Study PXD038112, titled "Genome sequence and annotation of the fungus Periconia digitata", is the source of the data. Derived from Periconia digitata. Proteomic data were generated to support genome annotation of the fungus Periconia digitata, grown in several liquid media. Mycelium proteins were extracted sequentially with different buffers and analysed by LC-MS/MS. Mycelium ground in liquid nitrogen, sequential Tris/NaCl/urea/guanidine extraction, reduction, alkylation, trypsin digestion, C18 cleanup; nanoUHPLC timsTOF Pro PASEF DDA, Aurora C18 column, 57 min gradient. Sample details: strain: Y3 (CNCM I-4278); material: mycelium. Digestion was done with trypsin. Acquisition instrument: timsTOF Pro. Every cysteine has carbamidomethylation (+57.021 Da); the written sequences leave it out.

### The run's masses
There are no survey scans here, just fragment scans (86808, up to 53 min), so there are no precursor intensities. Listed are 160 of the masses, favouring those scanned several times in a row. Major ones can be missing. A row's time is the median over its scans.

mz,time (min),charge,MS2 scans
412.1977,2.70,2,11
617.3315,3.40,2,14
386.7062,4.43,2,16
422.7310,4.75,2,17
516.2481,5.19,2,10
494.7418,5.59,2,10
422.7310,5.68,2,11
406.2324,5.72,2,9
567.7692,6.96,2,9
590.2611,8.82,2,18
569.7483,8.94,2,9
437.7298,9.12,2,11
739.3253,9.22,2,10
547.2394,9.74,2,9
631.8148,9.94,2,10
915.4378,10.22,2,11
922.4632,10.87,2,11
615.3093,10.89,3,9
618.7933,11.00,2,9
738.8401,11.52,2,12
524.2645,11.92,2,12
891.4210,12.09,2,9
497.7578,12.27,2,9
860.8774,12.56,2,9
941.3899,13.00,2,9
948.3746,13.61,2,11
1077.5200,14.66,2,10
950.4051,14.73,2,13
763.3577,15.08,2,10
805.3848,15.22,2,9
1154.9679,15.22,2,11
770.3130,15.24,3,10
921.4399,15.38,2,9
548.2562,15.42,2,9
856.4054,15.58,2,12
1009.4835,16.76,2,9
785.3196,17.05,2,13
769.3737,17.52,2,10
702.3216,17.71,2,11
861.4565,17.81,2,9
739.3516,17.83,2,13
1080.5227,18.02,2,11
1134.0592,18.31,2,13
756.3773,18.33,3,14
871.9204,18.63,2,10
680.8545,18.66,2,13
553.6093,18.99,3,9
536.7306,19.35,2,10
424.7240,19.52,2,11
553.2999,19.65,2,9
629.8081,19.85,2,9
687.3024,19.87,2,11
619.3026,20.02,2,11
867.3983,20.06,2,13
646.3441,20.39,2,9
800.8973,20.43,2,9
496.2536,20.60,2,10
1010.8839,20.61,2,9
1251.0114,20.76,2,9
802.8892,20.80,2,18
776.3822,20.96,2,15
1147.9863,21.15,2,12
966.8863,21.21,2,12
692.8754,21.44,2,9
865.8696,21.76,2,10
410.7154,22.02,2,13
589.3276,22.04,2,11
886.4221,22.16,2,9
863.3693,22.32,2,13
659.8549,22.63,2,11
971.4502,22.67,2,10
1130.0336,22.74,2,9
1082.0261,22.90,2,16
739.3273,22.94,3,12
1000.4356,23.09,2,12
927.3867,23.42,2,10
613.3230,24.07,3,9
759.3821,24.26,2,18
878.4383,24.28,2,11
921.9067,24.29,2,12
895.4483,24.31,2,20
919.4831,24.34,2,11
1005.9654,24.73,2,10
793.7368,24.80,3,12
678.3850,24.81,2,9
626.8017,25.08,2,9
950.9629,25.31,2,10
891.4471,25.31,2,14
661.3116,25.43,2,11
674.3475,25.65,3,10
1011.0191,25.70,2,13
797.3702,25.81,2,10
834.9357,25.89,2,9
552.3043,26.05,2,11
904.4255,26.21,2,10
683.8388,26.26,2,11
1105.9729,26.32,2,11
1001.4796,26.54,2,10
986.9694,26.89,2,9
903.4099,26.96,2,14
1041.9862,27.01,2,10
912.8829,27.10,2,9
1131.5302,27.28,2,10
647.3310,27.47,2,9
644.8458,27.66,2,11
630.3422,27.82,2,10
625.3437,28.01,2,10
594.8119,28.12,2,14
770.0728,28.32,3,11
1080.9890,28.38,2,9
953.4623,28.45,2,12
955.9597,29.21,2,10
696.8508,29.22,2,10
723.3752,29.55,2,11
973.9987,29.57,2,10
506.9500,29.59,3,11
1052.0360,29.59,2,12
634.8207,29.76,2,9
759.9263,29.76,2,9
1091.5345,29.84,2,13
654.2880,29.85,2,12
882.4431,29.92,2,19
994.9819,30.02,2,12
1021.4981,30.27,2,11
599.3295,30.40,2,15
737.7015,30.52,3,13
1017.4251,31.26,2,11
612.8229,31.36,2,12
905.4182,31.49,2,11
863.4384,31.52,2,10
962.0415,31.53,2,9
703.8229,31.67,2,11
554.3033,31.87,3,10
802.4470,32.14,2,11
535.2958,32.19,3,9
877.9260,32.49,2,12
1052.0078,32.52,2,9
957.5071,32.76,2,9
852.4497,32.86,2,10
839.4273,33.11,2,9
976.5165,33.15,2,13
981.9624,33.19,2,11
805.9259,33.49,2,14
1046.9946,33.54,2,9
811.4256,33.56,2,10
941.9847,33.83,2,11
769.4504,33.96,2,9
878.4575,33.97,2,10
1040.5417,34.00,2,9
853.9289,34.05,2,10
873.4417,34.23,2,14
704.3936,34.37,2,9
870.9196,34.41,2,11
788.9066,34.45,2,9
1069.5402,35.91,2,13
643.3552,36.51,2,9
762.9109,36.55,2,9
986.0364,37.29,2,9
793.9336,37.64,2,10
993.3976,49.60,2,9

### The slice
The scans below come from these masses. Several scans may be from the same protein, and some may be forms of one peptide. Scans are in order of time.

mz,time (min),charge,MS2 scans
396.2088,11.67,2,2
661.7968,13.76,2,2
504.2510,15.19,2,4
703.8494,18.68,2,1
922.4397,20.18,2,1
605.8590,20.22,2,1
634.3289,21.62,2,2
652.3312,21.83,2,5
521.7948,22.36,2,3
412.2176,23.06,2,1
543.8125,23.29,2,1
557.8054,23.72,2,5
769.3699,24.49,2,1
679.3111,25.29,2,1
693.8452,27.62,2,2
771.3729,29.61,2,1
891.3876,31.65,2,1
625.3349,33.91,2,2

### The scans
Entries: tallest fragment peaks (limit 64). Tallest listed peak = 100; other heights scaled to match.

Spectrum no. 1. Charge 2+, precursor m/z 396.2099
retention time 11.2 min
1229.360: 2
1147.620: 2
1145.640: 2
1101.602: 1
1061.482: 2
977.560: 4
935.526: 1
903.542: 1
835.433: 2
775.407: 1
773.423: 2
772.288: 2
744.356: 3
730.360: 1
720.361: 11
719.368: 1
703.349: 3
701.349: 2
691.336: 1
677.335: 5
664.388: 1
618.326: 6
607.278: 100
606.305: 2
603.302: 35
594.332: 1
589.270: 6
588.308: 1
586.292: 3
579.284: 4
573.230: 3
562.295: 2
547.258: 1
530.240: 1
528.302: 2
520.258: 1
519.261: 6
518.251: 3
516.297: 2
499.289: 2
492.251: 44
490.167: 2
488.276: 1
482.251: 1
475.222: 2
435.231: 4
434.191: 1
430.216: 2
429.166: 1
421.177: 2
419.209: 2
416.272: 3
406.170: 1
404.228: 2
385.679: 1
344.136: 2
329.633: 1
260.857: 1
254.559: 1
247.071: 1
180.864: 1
Identified fragments: 435.231 = y3 +PYR; 492.251 = y4 +G; 607.278 = y5 +D; 720.361 = y6 +L; 475.222 = y4-NH3; 589.270 = y5-H2O; 703.349 = y6-NH3
Shortlist:
1) ALDGPYR: very likely, 85%
2) other: long shot, 15%
Source protein: BAR domain-containing protein (PDIGIT_LOCUS6336, A0A9W4UFD5)

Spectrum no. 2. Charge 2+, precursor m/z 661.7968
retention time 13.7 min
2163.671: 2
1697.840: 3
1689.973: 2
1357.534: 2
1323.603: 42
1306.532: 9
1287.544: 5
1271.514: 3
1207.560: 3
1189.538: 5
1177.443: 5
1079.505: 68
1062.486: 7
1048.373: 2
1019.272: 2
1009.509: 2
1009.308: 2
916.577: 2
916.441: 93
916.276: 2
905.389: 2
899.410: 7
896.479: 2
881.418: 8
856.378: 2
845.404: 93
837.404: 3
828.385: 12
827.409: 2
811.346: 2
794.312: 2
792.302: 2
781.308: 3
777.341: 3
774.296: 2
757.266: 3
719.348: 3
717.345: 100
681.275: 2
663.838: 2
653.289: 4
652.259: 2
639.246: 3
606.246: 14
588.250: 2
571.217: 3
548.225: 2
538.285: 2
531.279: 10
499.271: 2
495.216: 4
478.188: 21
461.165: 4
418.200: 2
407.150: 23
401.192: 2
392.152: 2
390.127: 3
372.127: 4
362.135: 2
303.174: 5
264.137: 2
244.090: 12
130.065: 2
Identified fragments: 303.174 = y2 +QR; 418.200 = y3 +D; 531.279 = y4 +L; 717.345 = y6 +GE; 845.404 = y7 +Q; 916.441 = y8 +A; 1079.505 = y9 +Y; 1207.560 = y10 +Q; 244.090 = b2 +DQ; 407.150 = b3 +Y; 478.188 = b4 +A; 606.246 = b5 +Q; 792.302 = b7 +GE; 905.389 = b8 +L; 828.385 = y7-NH3; 899.410 = y8-NH3; 1062.486 = y9-NH3; 1189.538 = y10-H2O; 390.127 = b3-NH3; 461.165 = b4-NH3; 774.296 = b7-H2O; 653.289 = precursor-NH3++
Shortlist:
1) DQYAQGELDQR: near certain, 99%
Source protein: BAR domain-containing protein (PDIGIT_LOCUS6336, A0A9W4UFD5)

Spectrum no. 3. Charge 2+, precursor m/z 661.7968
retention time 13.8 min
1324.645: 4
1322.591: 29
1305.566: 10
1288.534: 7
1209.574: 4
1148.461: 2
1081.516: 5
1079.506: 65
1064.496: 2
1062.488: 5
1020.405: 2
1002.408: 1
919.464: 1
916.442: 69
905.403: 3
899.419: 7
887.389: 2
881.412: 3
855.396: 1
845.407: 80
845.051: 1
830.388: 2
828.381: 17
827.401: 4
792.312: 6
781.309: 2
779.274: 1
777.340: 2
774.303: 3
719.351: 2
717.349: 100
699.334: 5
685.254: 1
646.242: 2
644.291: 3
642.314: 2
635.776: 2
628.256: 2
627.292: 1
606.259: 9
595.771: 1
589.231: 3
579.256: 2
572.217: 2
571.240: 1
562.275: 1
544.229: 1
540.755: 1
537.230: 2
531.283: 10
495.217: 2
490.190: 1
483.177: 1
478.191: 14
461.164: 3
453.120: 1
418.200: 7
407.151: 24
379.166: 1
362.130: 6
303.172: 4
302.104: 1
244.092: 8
The same precursor as scan 2 and at about the same time. Recurring here: scan 2's b8, y2, y3, y4, y6, y7, y8 and y9.
Identified fragments: 303.172 = y2 +QR; 418.200 = y3 +D; 531.283 = y4 +L; 717.349 = y6 +GE; 845.407 = y7 +Q; 916.442 = y8 +A; 1079.506 = y9 +Y; 244.092 = b2 +DQ; 407.151 = b3 +Y; 478.191 = b4 +A; 792.312 = b7 +QGE; 905.403 = b8 +L; 642.314 = y5-H2O; 699.334 = y6-H2O; 827.401 = y7-H2O; 828.381 = y7-NH3; 899.419 = y8-NH3; 1062.488 = y9-NH3; 595.771 = y10-NH3++; 461.164 = b4-NH3; 646.242 = b6-NH3; 774.303 = b7-H2O; 887.389 = b8-H2O; 1002.408 = b9-H2O; 1322.591 = precursor
Shortlist:
1) DQYAQGELDQR: near certain, 99%
Source protein: BAR domain-containing protein (PDIGIT_LOCUS6336, A0A9W4UFD5)

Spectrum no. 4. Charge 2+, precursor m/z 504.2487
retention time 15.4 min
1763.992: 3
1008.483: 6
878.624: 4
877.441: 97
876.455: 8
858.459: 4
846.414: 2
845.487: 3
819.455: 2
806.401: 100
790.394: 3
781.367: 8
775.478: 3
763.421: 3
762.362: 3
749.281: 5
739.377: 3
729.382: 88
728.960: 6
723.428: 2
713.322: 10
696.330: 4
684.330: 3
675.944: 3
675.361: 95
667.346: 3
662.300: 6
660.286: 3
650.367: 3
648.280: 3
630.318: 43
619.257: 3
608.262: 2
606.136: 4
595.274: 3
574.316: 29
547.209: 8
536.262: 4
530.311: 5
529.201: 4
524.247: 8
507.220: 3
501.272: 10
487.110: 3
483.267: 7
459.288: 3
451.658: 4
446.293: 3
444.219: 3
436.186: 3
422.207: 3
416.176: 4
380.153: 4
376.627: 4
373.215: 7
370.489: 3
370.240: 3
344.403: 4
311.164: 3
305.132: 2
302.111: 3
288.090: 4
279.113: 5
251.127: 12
Identified fragments: 373.215 = y3 +PTR; 501.272 = y4 +Q; 630.318 = y5 +E; 729.382 = y6 +V; 876.455 = y7 +F; 279.113 = b2 +MF; 507.220 = b4 +VE; 483.267 = y4-H2O
Shortlist:
1) MFVEQPTR: near certain, 99%
Source protein: Signal recognition particle 54 kDa protein (PDIGIT_LOCUS3102, A0A9W4U612)

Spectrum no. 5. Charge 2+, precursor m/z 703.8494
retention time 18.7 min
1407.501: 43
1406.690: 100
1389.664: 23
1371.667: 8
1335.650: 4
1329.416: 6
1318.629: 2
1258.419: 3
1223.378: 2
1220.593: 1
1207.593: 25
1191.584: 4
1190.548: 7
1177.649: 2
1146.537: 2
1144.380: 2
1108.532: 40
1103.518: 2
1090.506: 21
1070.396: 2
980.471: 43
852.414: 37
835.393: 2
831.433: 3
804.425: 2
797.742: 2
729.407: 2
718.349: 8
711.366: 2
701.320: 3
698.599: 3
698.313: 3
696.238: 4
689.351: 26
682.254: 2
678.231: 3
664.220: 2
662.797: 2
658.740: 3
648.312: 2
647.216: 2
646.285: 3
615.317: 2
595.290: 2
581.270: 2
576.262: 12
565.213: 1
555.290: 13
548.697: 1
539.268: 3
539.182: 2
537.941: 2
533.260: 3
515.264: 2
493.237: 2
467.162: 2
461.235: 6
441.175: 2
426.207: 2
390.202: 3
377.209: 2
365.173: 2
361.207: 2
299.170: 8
Identified fragments: 390.202 = y3 +NTR; 461.235 = y4 +A; 576.262 = y5 +D; 689.351 = y6 +L; 852.414 = y7 +Y; 980.471 = y8 +Q; 1108.532 = y9 +Q; 1207.593 = y10 +V; 1335.650 = y11 +Q; 299.170 = b3 +AQV; 555.290 = b5 +QQ; 718.349 = b6 +Y; 831.433 = b7 +L; 835.393 = y7-NH3; 1090.506 = y9-H2O; 1190.548 = y10-NH3; 595.290 = y10-H2O++; 1318.629 = y11-NH3; 701.320 = b6-NH3; 1406.690 = precursor
Shortlist:
1) AQVQQYLDANTR: near certain, 99%
Source protein: BAR domain-containing protein (PDIGIT_LOCUS6336, A0A9W4UFD5)

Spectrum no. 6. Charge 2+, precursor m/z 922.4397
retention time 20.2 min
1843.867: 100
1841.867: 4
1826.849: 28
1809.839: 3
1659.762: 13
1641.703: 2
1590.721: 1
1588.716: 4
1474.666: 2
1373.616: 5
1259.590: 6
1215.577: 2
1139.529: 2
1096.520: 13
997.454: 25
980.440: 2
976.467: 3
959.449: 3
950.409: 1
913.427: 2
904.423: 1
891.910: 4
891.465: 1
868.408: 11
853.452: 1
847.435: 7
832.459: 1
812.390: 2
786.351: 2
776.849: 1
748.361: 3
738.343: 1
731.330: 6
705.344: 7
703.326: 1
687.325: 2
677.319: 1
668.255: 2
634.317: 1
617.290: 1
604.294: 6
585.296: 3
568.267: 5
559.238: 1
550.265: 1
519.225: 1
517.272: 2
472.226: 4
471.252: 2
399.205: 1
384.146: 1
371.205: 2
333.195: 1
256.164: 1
Identified fragments: 517.272 = y5; 604.294 = y6 +S; 705.344 = y7 +T; 868.408 = y8 +Y; 997.454 = y9 +E; 1096.520 = y10 +V; 1259.590 = y11 +Y; 1373.616 = y12 +N; 687.325 = y12++; 1474.666 = y13 +T; 1588.716 = y14 +N; 1659.762 = y15 +A; 256.164 = b3 +ALA; 471.252 = b5 +NT; 585.296 = b6 +N; 748.361 = b7 +Y; 847.435 = b8 +V; 976.467 = b9 +E; 1139.529 = b10 +Y; 980.440 = y9-NH3; 786.351 = y14-NH3++; 568.267 = b6-NH3; 731.330 = b7-NH3; 959.449 = b9-NH3; 913.427 = precursor-H2O++; 1843.867 = precursor
Shortlist:
1) ALANTNYVEYTSANGQK: near certain, 99%
Source protein: Uncharacterized protein (PDIGIT_LOCUS634, A0A9W4U3C6)

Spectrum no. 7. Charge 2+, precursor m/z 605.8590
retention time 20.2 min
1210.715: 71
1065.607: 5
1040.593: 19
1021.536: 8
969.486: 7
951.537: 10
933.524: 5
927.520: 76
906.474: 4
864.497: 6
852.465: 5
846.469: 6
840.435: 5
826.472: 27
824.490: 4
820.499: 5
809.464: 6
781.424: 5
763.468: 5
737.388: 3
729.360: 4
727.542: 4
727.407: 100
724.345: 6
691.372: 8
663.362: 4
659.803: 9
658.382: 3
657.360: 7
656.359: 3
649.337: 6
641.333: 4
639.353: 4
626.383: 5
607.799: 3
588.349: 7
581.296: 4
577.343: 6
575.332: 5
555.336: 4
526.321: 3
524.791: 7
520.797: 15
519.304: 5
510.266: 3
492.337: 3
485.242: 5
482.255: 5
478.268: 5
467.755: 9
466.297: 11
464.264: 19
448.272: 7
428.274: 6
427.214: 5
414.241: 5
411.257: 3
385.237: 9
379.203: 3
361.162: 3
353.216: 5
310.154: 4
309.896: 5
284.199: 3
Identified fragments: 448.272 = y4; 519.304 = y5 +A; 656.359 = y6 +H; 727.407 = y7 +A; 826.472 = y8 +V; 927.520 = y9 +T; 464.264 = y9++; 1040.593 = y10 +L; 520.797 = y10++; 577.343 = y11++ +L; 284.199 = b3 +GLL; 385.237 = b4 +T; 555.336 = b6 +VA; 864.497 = b9 +HAT; 951.537 = b10 +S; 639.353 = y6-NH3; 809.464 = y8-NH3; 466.297 = b5-H2O; 846.469 = b9-H2O; 933.524 = b10-H2O; 1210.715 = precursor; 379.203 = int. VAHA
Shortlist:
1) GLLTVAHATSLK: near certain, 99%
Source protein: Amidohydrolase-related domain-containing protein (PDIGIT_LOCUS500, A0A9W4U1H6)

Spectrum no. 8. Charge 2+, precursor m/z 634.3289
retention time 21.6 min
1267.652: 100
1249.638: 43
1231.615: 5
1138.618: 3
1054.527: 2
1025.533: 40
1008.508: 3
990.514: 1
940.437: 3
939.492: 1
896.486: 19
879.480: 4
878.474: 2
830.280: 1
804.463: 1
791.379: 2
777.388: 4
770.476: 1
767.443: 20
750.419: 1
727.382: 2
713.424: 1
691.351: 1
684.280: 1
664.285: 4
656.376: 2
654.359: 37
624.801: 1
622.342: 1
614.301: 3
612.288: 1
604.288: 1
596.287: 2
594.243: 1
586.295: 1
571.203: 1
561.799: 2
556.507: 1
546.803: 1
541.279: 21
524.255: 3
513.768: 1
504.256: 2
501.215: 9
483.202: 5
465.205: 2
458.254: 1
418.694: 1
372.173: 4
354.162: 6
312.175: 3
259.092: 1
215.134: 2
Identified fragments: 312.175 = y2 +HR; 541.279 = y4 +TQ; 654.359 = y5 +L; 767.443 = y6 +L; 896.486 = y7 +E; 1025.533 = y8 +E; 1138.618 = y9 +I; 372.173 = b3 +EIE; 501.215 = b4 +E; 614.301 = b5 +L; 727.382 = b6 +L; 524.255 = y4-NH3; 750.419 = y6-NH3; 878.474 = y7-H2O; 1008.508 = y8-NH3; 504.256 = y8-H2O++; 354.162 = b3-H2O; 483.202 = b4-H2O; 596.287 = b5-H2O; 215.134 = a2; 1267.652 = precursor; 259.092 = int. EE
Shortlist:
1) EIEELLTQHR: near certain, 99%
Source protein: Signal recognition particle 54 kDa protein (PDIGIT_LOCUS3102, A0A9W4U612)

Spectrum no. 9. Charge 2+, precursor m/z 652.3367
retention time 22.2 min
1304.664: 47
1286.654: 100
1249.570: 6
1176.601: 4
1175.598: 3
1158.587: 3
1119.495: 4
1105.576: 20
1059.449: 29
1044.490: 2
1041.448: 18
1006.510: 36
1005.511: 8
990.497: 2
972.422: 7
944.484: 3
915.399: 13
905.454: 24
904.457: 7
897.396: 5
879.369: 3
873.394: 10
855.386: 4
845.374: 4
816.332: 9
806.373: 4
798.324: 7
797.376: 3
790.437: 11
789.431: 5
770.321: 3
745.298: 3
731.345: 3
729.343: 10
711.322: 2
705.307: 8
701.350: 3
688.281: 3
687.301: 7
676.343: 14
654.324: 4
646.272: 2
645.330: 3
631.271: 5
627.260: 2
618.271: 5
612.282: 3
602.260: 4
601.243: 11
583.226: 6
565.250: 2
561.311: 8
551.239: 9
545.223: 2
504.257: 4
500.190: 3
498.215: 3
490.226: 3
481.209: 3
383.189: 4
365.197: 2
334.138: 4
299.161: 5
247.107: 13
Identified fragments: 561.311 = y5; 676.343 = y6 +D; 789.431 = y7 +L; 904.457 = y8 +D; 1005.511 = y9 +T; 1175.598 = y11 +AV; 1044.490 = b10; 1158.587 = y11-NH3; 383.189 = b4-NH3; 498.215 = b5-NH3; 797.376 = b8-NH3; 1176.601 = y11 M+1
Shortlist:
1) QAVTDLDAETIK: very likely, 90%
Source protein: BAR domain-containing protein (PDIGIT_LOCUS6336, A0A9W4UFD5)

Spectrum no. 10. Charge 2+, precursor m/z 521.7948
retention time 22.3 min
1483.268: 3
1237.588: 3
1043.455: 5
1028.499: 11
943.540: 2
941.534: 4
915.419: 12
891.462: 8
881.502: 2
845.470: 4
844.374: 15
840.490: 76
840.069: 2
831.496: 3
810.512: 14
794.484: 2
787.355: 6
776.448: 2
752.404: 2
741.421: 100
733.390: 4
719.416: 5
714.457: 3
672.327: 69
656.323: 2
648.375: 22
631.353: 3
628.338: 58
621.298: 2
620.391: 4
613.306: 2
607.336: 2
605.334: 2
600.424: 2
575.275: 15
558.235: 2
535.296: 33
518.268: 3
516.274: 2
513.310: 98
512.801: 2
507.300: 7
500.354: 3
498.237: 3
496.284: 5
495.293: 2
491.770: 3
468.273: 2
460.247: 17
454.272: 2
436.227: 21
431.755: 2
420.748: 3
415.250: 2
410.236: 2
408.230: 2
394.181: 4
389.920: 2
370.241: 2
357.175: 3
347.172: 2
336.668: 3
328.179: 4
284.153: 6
Identified fragments: 513.310 = y4; 628.338 = y5 +D; 741.421 = y6 +L; 840.490 = y7 +V; 420.748 = y7++; 941.534 = y8 +T; 415.250 = b4; 496.284 = y4-NH3
Shortlist:
1) TTVLDPIQR: near certain, 99%
Source protein: BAR domain-containing protein (PDIGIT_LOCUS6336, A0A9W4UFD5)
Likely interfering peptide: HINAVLAGDPDIGDR (3+, m/z 521.60): 436.227 = b4; 460.247 = y4; 535.296 = b5; 575.275 = y5; 648.375 = b6; 672.327 = y6; 719.416 = b7; 787.355 = y7; 844.374 = y8; 891.462 = b9; 1028.499 = y10

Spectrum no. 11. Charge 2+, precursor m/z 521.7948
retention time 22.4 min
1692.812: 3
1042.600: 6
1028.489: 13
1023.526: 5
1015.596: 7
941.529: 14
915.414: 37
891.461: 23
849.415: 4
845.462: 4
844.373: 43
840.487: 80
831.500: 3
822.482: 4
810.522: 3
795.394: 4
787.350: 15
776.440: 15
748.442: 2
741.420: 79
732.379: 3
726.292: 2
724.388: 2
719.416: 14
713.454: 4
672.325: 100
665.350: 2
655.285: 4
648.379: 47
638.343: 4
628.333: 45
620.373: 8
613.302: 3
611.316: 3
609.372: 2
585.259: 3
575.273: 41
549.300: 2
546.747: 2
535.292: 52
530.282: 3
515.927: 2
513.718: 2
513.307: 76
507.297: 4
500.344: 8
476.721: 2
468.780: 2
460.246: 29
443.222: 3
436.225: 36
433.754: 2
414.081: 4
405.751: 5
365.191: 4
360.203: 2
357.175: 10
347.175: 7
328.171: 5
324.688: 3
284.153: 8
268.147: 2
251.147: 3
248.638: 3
Same precursor as scan 10 and at about the same time. Recurring here: that scan's y4, y5, y6, y7 and y8.
Identified fragments: 513.307 = y4; 628.333 = y5 +D; 741.420 = y6 +L; 840.487 = y7 +V; 941.529 = y8 +T; 530.282 = b5; 611.316 = y5-NH3; 724.388 = y6-NH3; 822.482 = y7-H2O; 284.153 = b3-H2O
Shortlist:
1) TTVLDPIQR: near certain, 99%
Source protein: BAR domain-containing protein (PDIGIT_LOCUS6336, A0A9W4UFD5)
Likely interfering peptide: HINAVLAGDPDIGDR (3+, m/z 521.60): 251.147 = b2; 365.191 = b3; 436.225 = b4; 460.246 = y4; 535.292 = b5; 575.273 = y5; 648.379 = b6; 672.325 = y6; 719.416 = b7; 787.350 = y7; 844.373 = y8; 891.461 = b9; 1028.489 = y10

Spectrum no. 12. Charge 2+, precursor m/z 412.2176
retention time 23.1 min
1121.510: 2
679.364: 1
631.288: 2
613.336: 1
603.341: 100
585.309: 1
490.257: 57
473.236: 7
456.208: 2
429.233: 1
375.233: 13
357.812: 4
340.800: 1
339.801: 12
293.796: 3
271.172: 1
Identified fragments: 375.233 = y3 +SLR; 490.257 = y4 +D; 603.341 = y5 +L; 271.172 = y2-NH3; 473.236 = y4-NH3; 429.233 = int. LDSL
Shortlist:
1) GYLDSLR: near certain, 98%
Source protein: BAR domain-containing protein (PDIGIT_LOCUS6336, A0A9W4UFD5)

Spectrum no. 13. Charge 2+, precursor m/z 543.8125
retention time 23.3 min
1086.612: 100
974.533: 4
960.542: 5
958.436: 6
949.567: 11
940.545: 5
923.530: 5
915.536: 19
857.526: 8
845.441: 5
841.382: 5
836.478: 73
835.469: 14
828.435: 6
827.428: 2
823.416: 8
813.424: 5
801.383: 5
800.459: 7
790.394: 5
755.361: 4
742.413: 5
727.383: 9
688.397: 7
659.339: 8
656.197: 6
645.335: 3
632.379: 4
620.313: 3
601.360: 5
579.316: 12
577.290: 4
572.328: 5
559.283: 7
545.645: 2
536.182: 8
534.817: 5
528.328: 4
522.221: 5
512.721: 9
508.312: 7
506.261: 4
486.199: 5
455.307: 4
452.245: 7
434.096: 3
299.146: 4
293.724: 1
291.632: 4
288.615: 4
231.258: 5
Identified fragments: 508.312 = y4; 836.478 = y8; 949.567 = y9 +I; 579.316 = b6; 827.428 = b8 +FT; 534.817 = precursor-H2O++; 1086.612 = precursor
Shortlist:
1) HIASGIFTIK: likely, 65%
2) other: long shot, 35%
Source protein: Signal recognition particle 54 kDa protein (PDIGIT_LOCUS3102, A0A9W4U612), if the peptide is right

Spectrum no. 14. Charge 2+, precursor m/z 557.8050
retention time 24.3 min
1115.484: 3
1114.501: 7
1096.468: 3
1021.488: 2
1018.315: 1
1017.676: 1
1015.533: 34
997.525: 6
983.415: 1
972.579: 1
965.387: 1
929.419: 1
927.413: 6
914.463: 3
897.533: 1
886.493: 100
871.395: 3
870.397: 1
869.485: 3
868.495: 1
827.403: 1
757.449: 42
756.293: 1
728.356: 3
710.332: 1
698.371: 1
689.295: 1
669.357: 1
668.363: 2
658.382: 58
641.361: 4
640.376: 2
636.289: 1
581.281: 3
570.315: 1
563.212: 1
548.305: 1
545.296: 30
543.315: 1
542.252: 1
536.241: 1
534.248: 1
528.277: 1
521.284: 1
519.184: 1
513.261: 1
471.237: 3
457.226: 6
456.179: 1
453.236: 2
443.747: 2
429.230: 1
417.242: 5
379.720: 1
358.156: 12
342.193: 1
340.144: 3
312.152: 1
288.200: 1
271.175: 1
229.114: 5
Identified fragments: 288.200 = y2 +IR; 417.242 = y3 +E; 545.296 = y4 +Q; 658.382 = y5 +L; 757.449 = y6 +V; 886.493 = y7 +E; 443.747 = y7++; 1015.533 = y8 +E; 229.114 = b2 +VE; 358.156 = b3 +E; 457.226 = b4 +V; 570.315 = b5 +L; 698.371 = b6 +Q; 827.403 = b7 +E; 271.175 = y2-NH3; 528.277 = y4-NH3; 640.376 = y5-H2O; 641.361 = y5-NH3; 868.495 = y7-H2O; 997.525 = y8-H2O; 340.144 = b3-H2O; 429.230 = a4; 471.237 = int. EEVL
Shortlist:
1) VEEVLQEIR: near certain, 99%
Source protein: BAR domain-containing protein (PDIGIT_LOCUS6336, A0A9W4UFD5)

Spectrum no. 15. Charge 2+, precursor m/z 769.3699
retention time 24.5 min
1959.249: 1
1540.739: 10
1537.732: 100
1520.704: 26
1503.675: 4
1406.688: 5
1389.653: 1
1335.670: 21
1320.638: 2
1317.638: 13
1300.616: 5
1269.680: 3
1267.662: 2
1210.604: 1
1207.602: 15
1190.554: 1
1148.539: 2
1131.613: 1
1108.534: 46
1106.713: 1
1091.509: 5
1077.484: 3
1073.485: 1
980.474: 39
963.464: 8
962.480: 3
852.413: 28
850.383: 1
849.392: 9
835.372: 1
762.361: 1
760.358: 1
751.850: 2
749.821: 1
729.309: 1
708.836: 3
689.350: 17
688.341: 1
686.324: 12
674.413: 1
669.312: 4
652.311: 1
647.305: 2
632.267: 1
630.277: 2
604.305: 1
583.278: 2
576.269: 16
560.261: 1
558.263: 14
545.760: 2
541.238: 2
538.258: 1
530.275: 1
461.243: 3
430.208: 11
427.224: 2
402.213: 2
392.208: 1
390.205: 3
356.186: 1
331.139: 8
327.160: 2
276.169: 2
Compared with scan 5, this peptide measures about 131.04 Da heavier. Shared peaks include that scan's y4, y5, y6, y7, y8, y9, y10 and y11. Shifted by that mass: that scan's b3 to 430.208 (b4 here), b5 to 686.324 (b6 here), b6 to 849.392 (b7 here), b7 to 962.480 (b8 here).
Identified fragments: 276.169 = y2 +TR; 390.205 = y3 +N; 461.243 = y4 +A; 576.269 = y5 +D; 689.350 = y6 +L; 852.413 = y7 +Y; 980.474 = y8 +Q; 1108.534 = y9 +Q; 1207.602 = y10 +V; 604.305 = y10++; 1335.670 = y11 +Q; 1406.688 = y12 +A; 331.139 = b3 +MAQ; 430.208 = b4 +V; 558.263 = b5 +Q; 686.324 = b6 +Q; 849.392 = b7 +Y; 962.480 = b8 +L; 1077.484 = b9 +D; 1148.539 = b10 +A; 835.372 = y7-NH3; 963.464 = y8-NH3; 1091.509 = y9-NH3; 545.760 = y9-H2O++; 1190.554 = y10-NH3; 1317.638 = y11-H2O; 1389.653 = y12-NH3; 541.238 = b5-NH3; 669.312 = b6-NH3; 402.213 = a4; 530.275 = a5; 760.358 = precursor-H2O++; 1537.732 = precursor; 427.224 = int. AQVQ
Shortlist:
1) MAQVQQYLDANTR: near certain, 99%
Source protein: BAR domain-containing protein (PDIGIT_LOCUS6336, A0A9W4UFD5)

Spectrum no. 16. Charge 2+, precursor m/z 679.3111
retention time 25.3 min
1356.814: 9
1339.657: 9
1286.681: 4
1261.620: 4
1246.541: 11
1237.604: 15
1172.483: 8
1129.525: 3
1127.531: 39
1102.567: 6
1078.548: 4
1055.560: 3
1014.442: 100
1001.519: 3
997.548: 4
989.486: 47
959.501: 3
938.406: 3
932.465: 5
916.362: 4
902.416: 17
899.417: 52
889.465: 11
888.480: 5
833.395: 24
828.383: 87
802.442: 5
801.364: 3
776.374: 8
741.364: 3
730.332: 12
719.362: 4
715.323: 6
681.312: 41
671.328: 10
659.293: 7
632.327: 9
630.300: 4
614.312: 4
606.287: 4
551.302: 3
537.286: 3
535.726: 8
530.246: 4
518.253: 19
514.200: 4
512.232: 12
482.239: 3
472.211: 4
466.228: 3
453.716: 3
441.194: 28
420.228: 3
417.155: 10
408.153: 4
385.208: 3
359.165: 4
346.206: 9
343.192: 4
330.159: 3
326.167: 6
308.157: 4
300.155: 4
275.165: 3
Identified fragments: 275.165 = y3 +GAK; 346.206 = y4 +A; 518.253 = y6 +GD; 681.312 = y7 +Y; 828.383 = y8 +F; 899.417 = y9 +A; 1014.442 = y10 +D; 1127.531 = y11 +I; 530.246 = b5; 606.287 = y12-NH3++; 326.167 = b3-H2O; 441.194 = b4-H2O; 512.232 = b5-H2O; 659.293 = b6-H2O; 300.155 = int. IDA
Shortlist:
1) ETIDAFYGDAGAK: near certain, 99%
Source protein: BAR domain-containing protein (PDIGIT_LOCUS6336, A0A9W4UFD5)

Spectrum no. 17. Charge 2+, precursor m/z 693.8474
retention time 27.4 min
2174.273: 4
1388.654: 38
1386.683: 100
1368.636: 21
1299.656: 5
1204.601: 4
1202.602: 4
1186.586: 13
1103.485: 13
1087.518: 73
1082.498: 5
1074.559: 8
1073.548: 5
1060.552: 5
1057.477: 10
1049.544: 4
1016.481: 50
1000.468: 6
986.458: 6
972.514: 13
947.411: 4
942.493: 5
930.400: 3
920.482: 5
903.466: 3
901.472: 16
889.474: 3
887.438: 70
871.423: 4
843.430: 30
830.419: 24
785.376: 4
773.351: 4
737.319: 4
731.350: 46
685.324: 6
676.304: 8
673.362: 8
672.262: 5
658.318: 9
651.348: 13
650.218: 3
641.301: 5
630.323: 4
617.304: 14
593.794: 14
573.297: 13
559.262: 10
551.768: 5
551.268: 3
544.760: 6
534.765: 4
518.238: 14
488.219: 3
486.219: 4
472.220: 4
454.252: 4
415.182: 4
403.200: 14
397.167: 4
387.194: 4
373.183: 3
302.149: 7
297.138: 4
Identified fragments: 901.472 = y8; 972.514 = y9 +A; 1202.602 = y11 +ET; 1299.656 = y12 +P; 415.182 = b4; 486.219 = b5 +A; 397.167 = b4-H2O; 1386.683 = precursor
Shortlist:
1) SPETAADIATWPK: very likely, 90%
Source protein: Amidohydrolase-related domain-containing protein (PDIGIT_LOCUS500, A0A9W4U1H6)

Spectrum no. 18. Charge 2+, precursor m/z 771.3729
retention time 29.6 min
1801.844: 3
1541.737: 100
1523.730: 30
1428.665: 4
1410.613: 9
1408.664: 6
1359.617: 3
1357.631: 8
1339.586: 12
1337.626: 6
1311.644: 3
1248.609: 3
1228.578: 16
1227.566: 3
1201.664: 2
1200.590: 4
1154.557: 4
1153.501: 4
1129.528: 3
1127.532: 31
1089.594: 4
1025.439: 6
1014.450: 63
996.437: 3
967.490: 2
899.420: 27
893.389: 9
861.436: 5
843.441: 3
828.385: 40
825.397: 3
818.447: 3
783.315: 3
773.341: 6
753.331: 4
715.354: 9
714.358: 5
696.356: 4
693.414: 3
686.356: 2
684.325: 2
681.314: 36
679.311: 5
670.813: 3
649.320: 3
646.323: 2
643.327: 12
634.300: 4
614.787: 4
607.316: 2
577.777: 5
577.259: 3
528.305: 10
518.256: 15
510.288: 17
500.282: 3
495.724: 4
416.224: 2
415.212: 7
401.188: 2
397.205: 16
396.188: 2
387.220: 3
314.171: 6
Against scan 16, this peptide measures about 184.12 Da heavier. Recurring here: scan 16's y6, y7, y8, y9, y10 and y11. Shifted by that mass: scan 16's b5 to 714.358 (b7 here).
Identified fragments: 518.256 = y6; 681.314 = y7 +Y; 828.385 = y8 +F; 899.420 = y9 +A; 1014.450 = y10 +D; 1127.532 = y11 +I; 1228.578 = y12 +T; 614.787 = y12++; 1357.631 = y13 +E; 679.311 = y13++; 1428.665 = y14 +A; 314.171 = b3 +IAE; 415.212 = b4 +T; 528.305 = b5 +I; 643.327 = b6 +D; 714.358 = b7 +A; 861.436 = b8 +F; 996.437 = y10-H2O; 670.813 = y13-NH3++; 397.205 = b4-H2O; 510.288 = b5-H2O; 696.356 = b7-H2O; 843.441 = b8-H2O; 387.220 = a4; 1541.737 = precursor
Shortlist:
1) IAETIDAFYGDAGAK: near certain, 99%
Source protein: BAR domain-containing protein (PDIGIT_LOCUS6336, A0A9W4UFD5)

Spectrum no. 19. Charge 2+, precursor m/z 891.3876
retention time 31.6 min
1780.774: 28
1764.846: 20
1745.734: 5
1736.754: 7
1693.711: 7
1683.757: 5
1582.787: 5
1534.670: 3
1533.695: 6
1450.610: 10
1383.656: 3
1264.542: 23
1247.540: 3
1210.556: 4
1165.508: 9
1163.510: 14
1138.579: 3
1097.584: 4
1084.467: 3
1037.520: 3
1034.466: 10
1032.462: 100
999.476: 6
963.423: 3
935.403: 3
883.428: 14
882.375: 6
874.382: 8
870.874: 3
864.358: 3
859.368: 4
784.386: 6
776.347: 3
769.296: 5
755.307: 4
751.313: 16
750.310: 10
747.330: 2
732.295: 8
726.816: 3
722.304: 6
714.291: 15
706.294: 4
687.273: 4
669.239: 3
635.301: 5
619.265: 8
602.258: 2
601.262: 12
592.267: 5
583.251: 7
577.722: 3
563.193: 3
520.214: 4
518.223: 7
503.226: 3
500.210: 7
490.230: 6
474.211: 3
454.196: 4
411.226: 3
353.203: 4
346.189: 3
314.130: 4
Identified fragments: 592.267 = y5; 935.403 = y8 +DEV; 1032.462 = y9 +P; 1163.510 = y10 +M; 1264.542 = y11 +T; 1450.610 = y12 +W; 776.347 = y13++ +T; 518.223 = b4; 619.265 = b5 +T; 750.310 = b6 +M; 503.226 = y4-H2O; 1247.540 = y11-NH3; 1533.695 = y13-H2O; 1534.670 = y13-NH3; 314.130 = b3-H2O; 500.210 = b4-H2O; 601.262 = b5-H2O; 732.295 = b6-H2O; 882.375 = precursor-H2O++
Shortlist:
1) ETTWTMPDEVAENMK: near certain, 99%
Source protein: Uncharacterized protein (PDIGIT_LOCUS634, A0A9W4U3C6)

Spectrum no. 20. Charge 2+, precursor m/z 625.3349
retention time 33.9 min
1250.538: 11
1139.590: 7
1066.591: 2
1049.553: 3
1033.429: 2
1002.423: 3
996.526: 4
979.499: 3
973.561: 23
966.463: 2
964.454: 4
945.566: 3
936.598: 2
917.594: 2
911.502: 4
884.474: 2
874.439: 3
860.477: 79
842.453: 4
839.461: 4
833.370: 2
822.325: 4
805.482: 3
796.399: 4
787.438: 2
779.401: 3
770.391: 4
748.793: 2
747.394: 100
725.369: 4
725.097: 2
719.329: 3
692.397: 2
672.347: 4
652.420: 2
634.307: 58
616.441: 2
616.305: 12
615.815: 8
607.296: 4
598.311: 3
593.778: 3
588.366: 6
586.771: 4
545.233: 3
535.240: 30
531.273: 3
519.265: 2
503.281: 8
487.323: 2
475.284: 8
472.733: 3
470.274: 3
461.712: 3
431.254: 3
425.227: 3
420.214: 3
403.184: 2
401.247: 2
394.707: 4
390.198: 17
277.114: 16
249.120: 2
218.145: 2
Identified fragments: 420.214 = y4; 535.240 = y5 +D; 634.307 = y6 +V; 747.394 = y7 +I; 860.477 = y8 +I; 973.561 = y9 +I; 277.114 = b2 +FE; 390.198 = b3 +I; 503.281 = b4 +I; 403.184 = y4-NH3; 616.305 = y6-H2O; 842.453 = y8-H2O; 249.120 = a2; 475.284 = a4
Shortlist:
1) FEIIIVDTSGR: near certain, 99%
Source protein: Signal recognition particle 54 kDa protein (PDIGIT_LOCUS3102, A0A9W4U612)

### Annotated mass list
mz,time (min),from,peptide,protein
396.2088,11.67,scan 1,ALDGPYR,BAR domain-containing protein (A0A9W4UFD5)
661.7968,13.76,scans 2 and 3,DQYAQGELDQR,BAR domain-containing protein (A0A9W4UFD5)
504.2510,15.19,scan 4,MFVEQPTR,Signal recognition particle 54 kDa protein (A0A9W4U612)
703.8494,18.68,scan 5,AQVQQYLDANTR,BAR domain-containing protein (A0A9W4UFD5)
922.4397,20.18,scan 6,ALANTNYVEYTSANGQK,Uncharacterized protein (A0A9W4U3C6)
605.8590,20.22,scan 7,GLLTVAHATSLK,Amidohydrolase-related domain-containing protein (A0A9W4U1H6)
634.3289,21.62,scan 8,EIEELLTQHR,Signal recognition particle 54 kDa protein (A0A9W4U612)
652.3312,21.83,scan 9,QAVTDLDAETIK,BAR domain-containing protein (A0A9W4UFD5)
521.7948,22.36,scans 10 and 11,TTVLDPIQR,BAR domain-containing protein (A0A9W4UFD5)
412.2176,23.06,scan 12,GYLDSLR,BAR domain-containing protein (A0A9W4UFD5)
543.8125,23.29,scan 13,HIASGIFTIK (uncertain),"Signal recognition particle 54 kDa protein (A0A9W4U612), if the peptide is right"
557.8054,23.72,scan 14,VEEVLQEIR,BAR domain-containing protein (A0A9W4UFD5)
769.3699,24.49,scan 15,MAQVQQYLDANTR,BAR domain-containing protein (A0A9W4UFD5)
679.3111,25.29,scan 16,ETIDAFYGDAGAK,BAR domain-containing protein (A0A9W4UFD5)
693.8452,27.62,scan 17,SPETAADIATWPK,Amidohydrolase-related domain-containing protein (A0A9W4U1H6)
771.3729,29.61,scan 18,IAETIDAFYGDAGAK,BAR domain-containing protein (A0A9W4UFD5)
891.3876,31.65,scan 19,ETTWTMPDEVAENMK,Uncharacterized protein (A0A9W4U3C6)
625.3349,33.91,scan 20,FEIIIVDTSGR,Signal recognition particle 54 kDa protein (A0A9W4U612)

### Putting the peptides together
- Scans 1, 2, 3, 5, 9, 10, 11, 12, 14, 15, 16 and 18: 10 peptides of BAR domain-containing protein (PDIGIT_LOCUS6336, A0A9W4UFD5). These scans cover residues 55-61, 70-84, 93-120 and 221-253 of its 261 residues.
- Scans 4, 8 and 20: 3 peptides of Signal recognition particle 54 kDa protein (PDIGIT_LOCUS3102, A0A9W4U612). These scans cover residues 184-194, 391-398 and 412-421 of its 543 residues. Scan 13 may belong here too.
- Scans 6 and 19: 2 peptides of Uncharacterized protein (PDIGIT_LOCUS634, A0A9W4U3C6). These scans cover residues 129-145 and 154-168 of its 884 residues.
- Scans 7 and 17: 2 peptides of Amidohydrolase-related domain-containing protein (PDIGIT_LOCUS500, A0A9W4U1H6). These scans cover residues 134-146 and 202-213 of its 420 residues.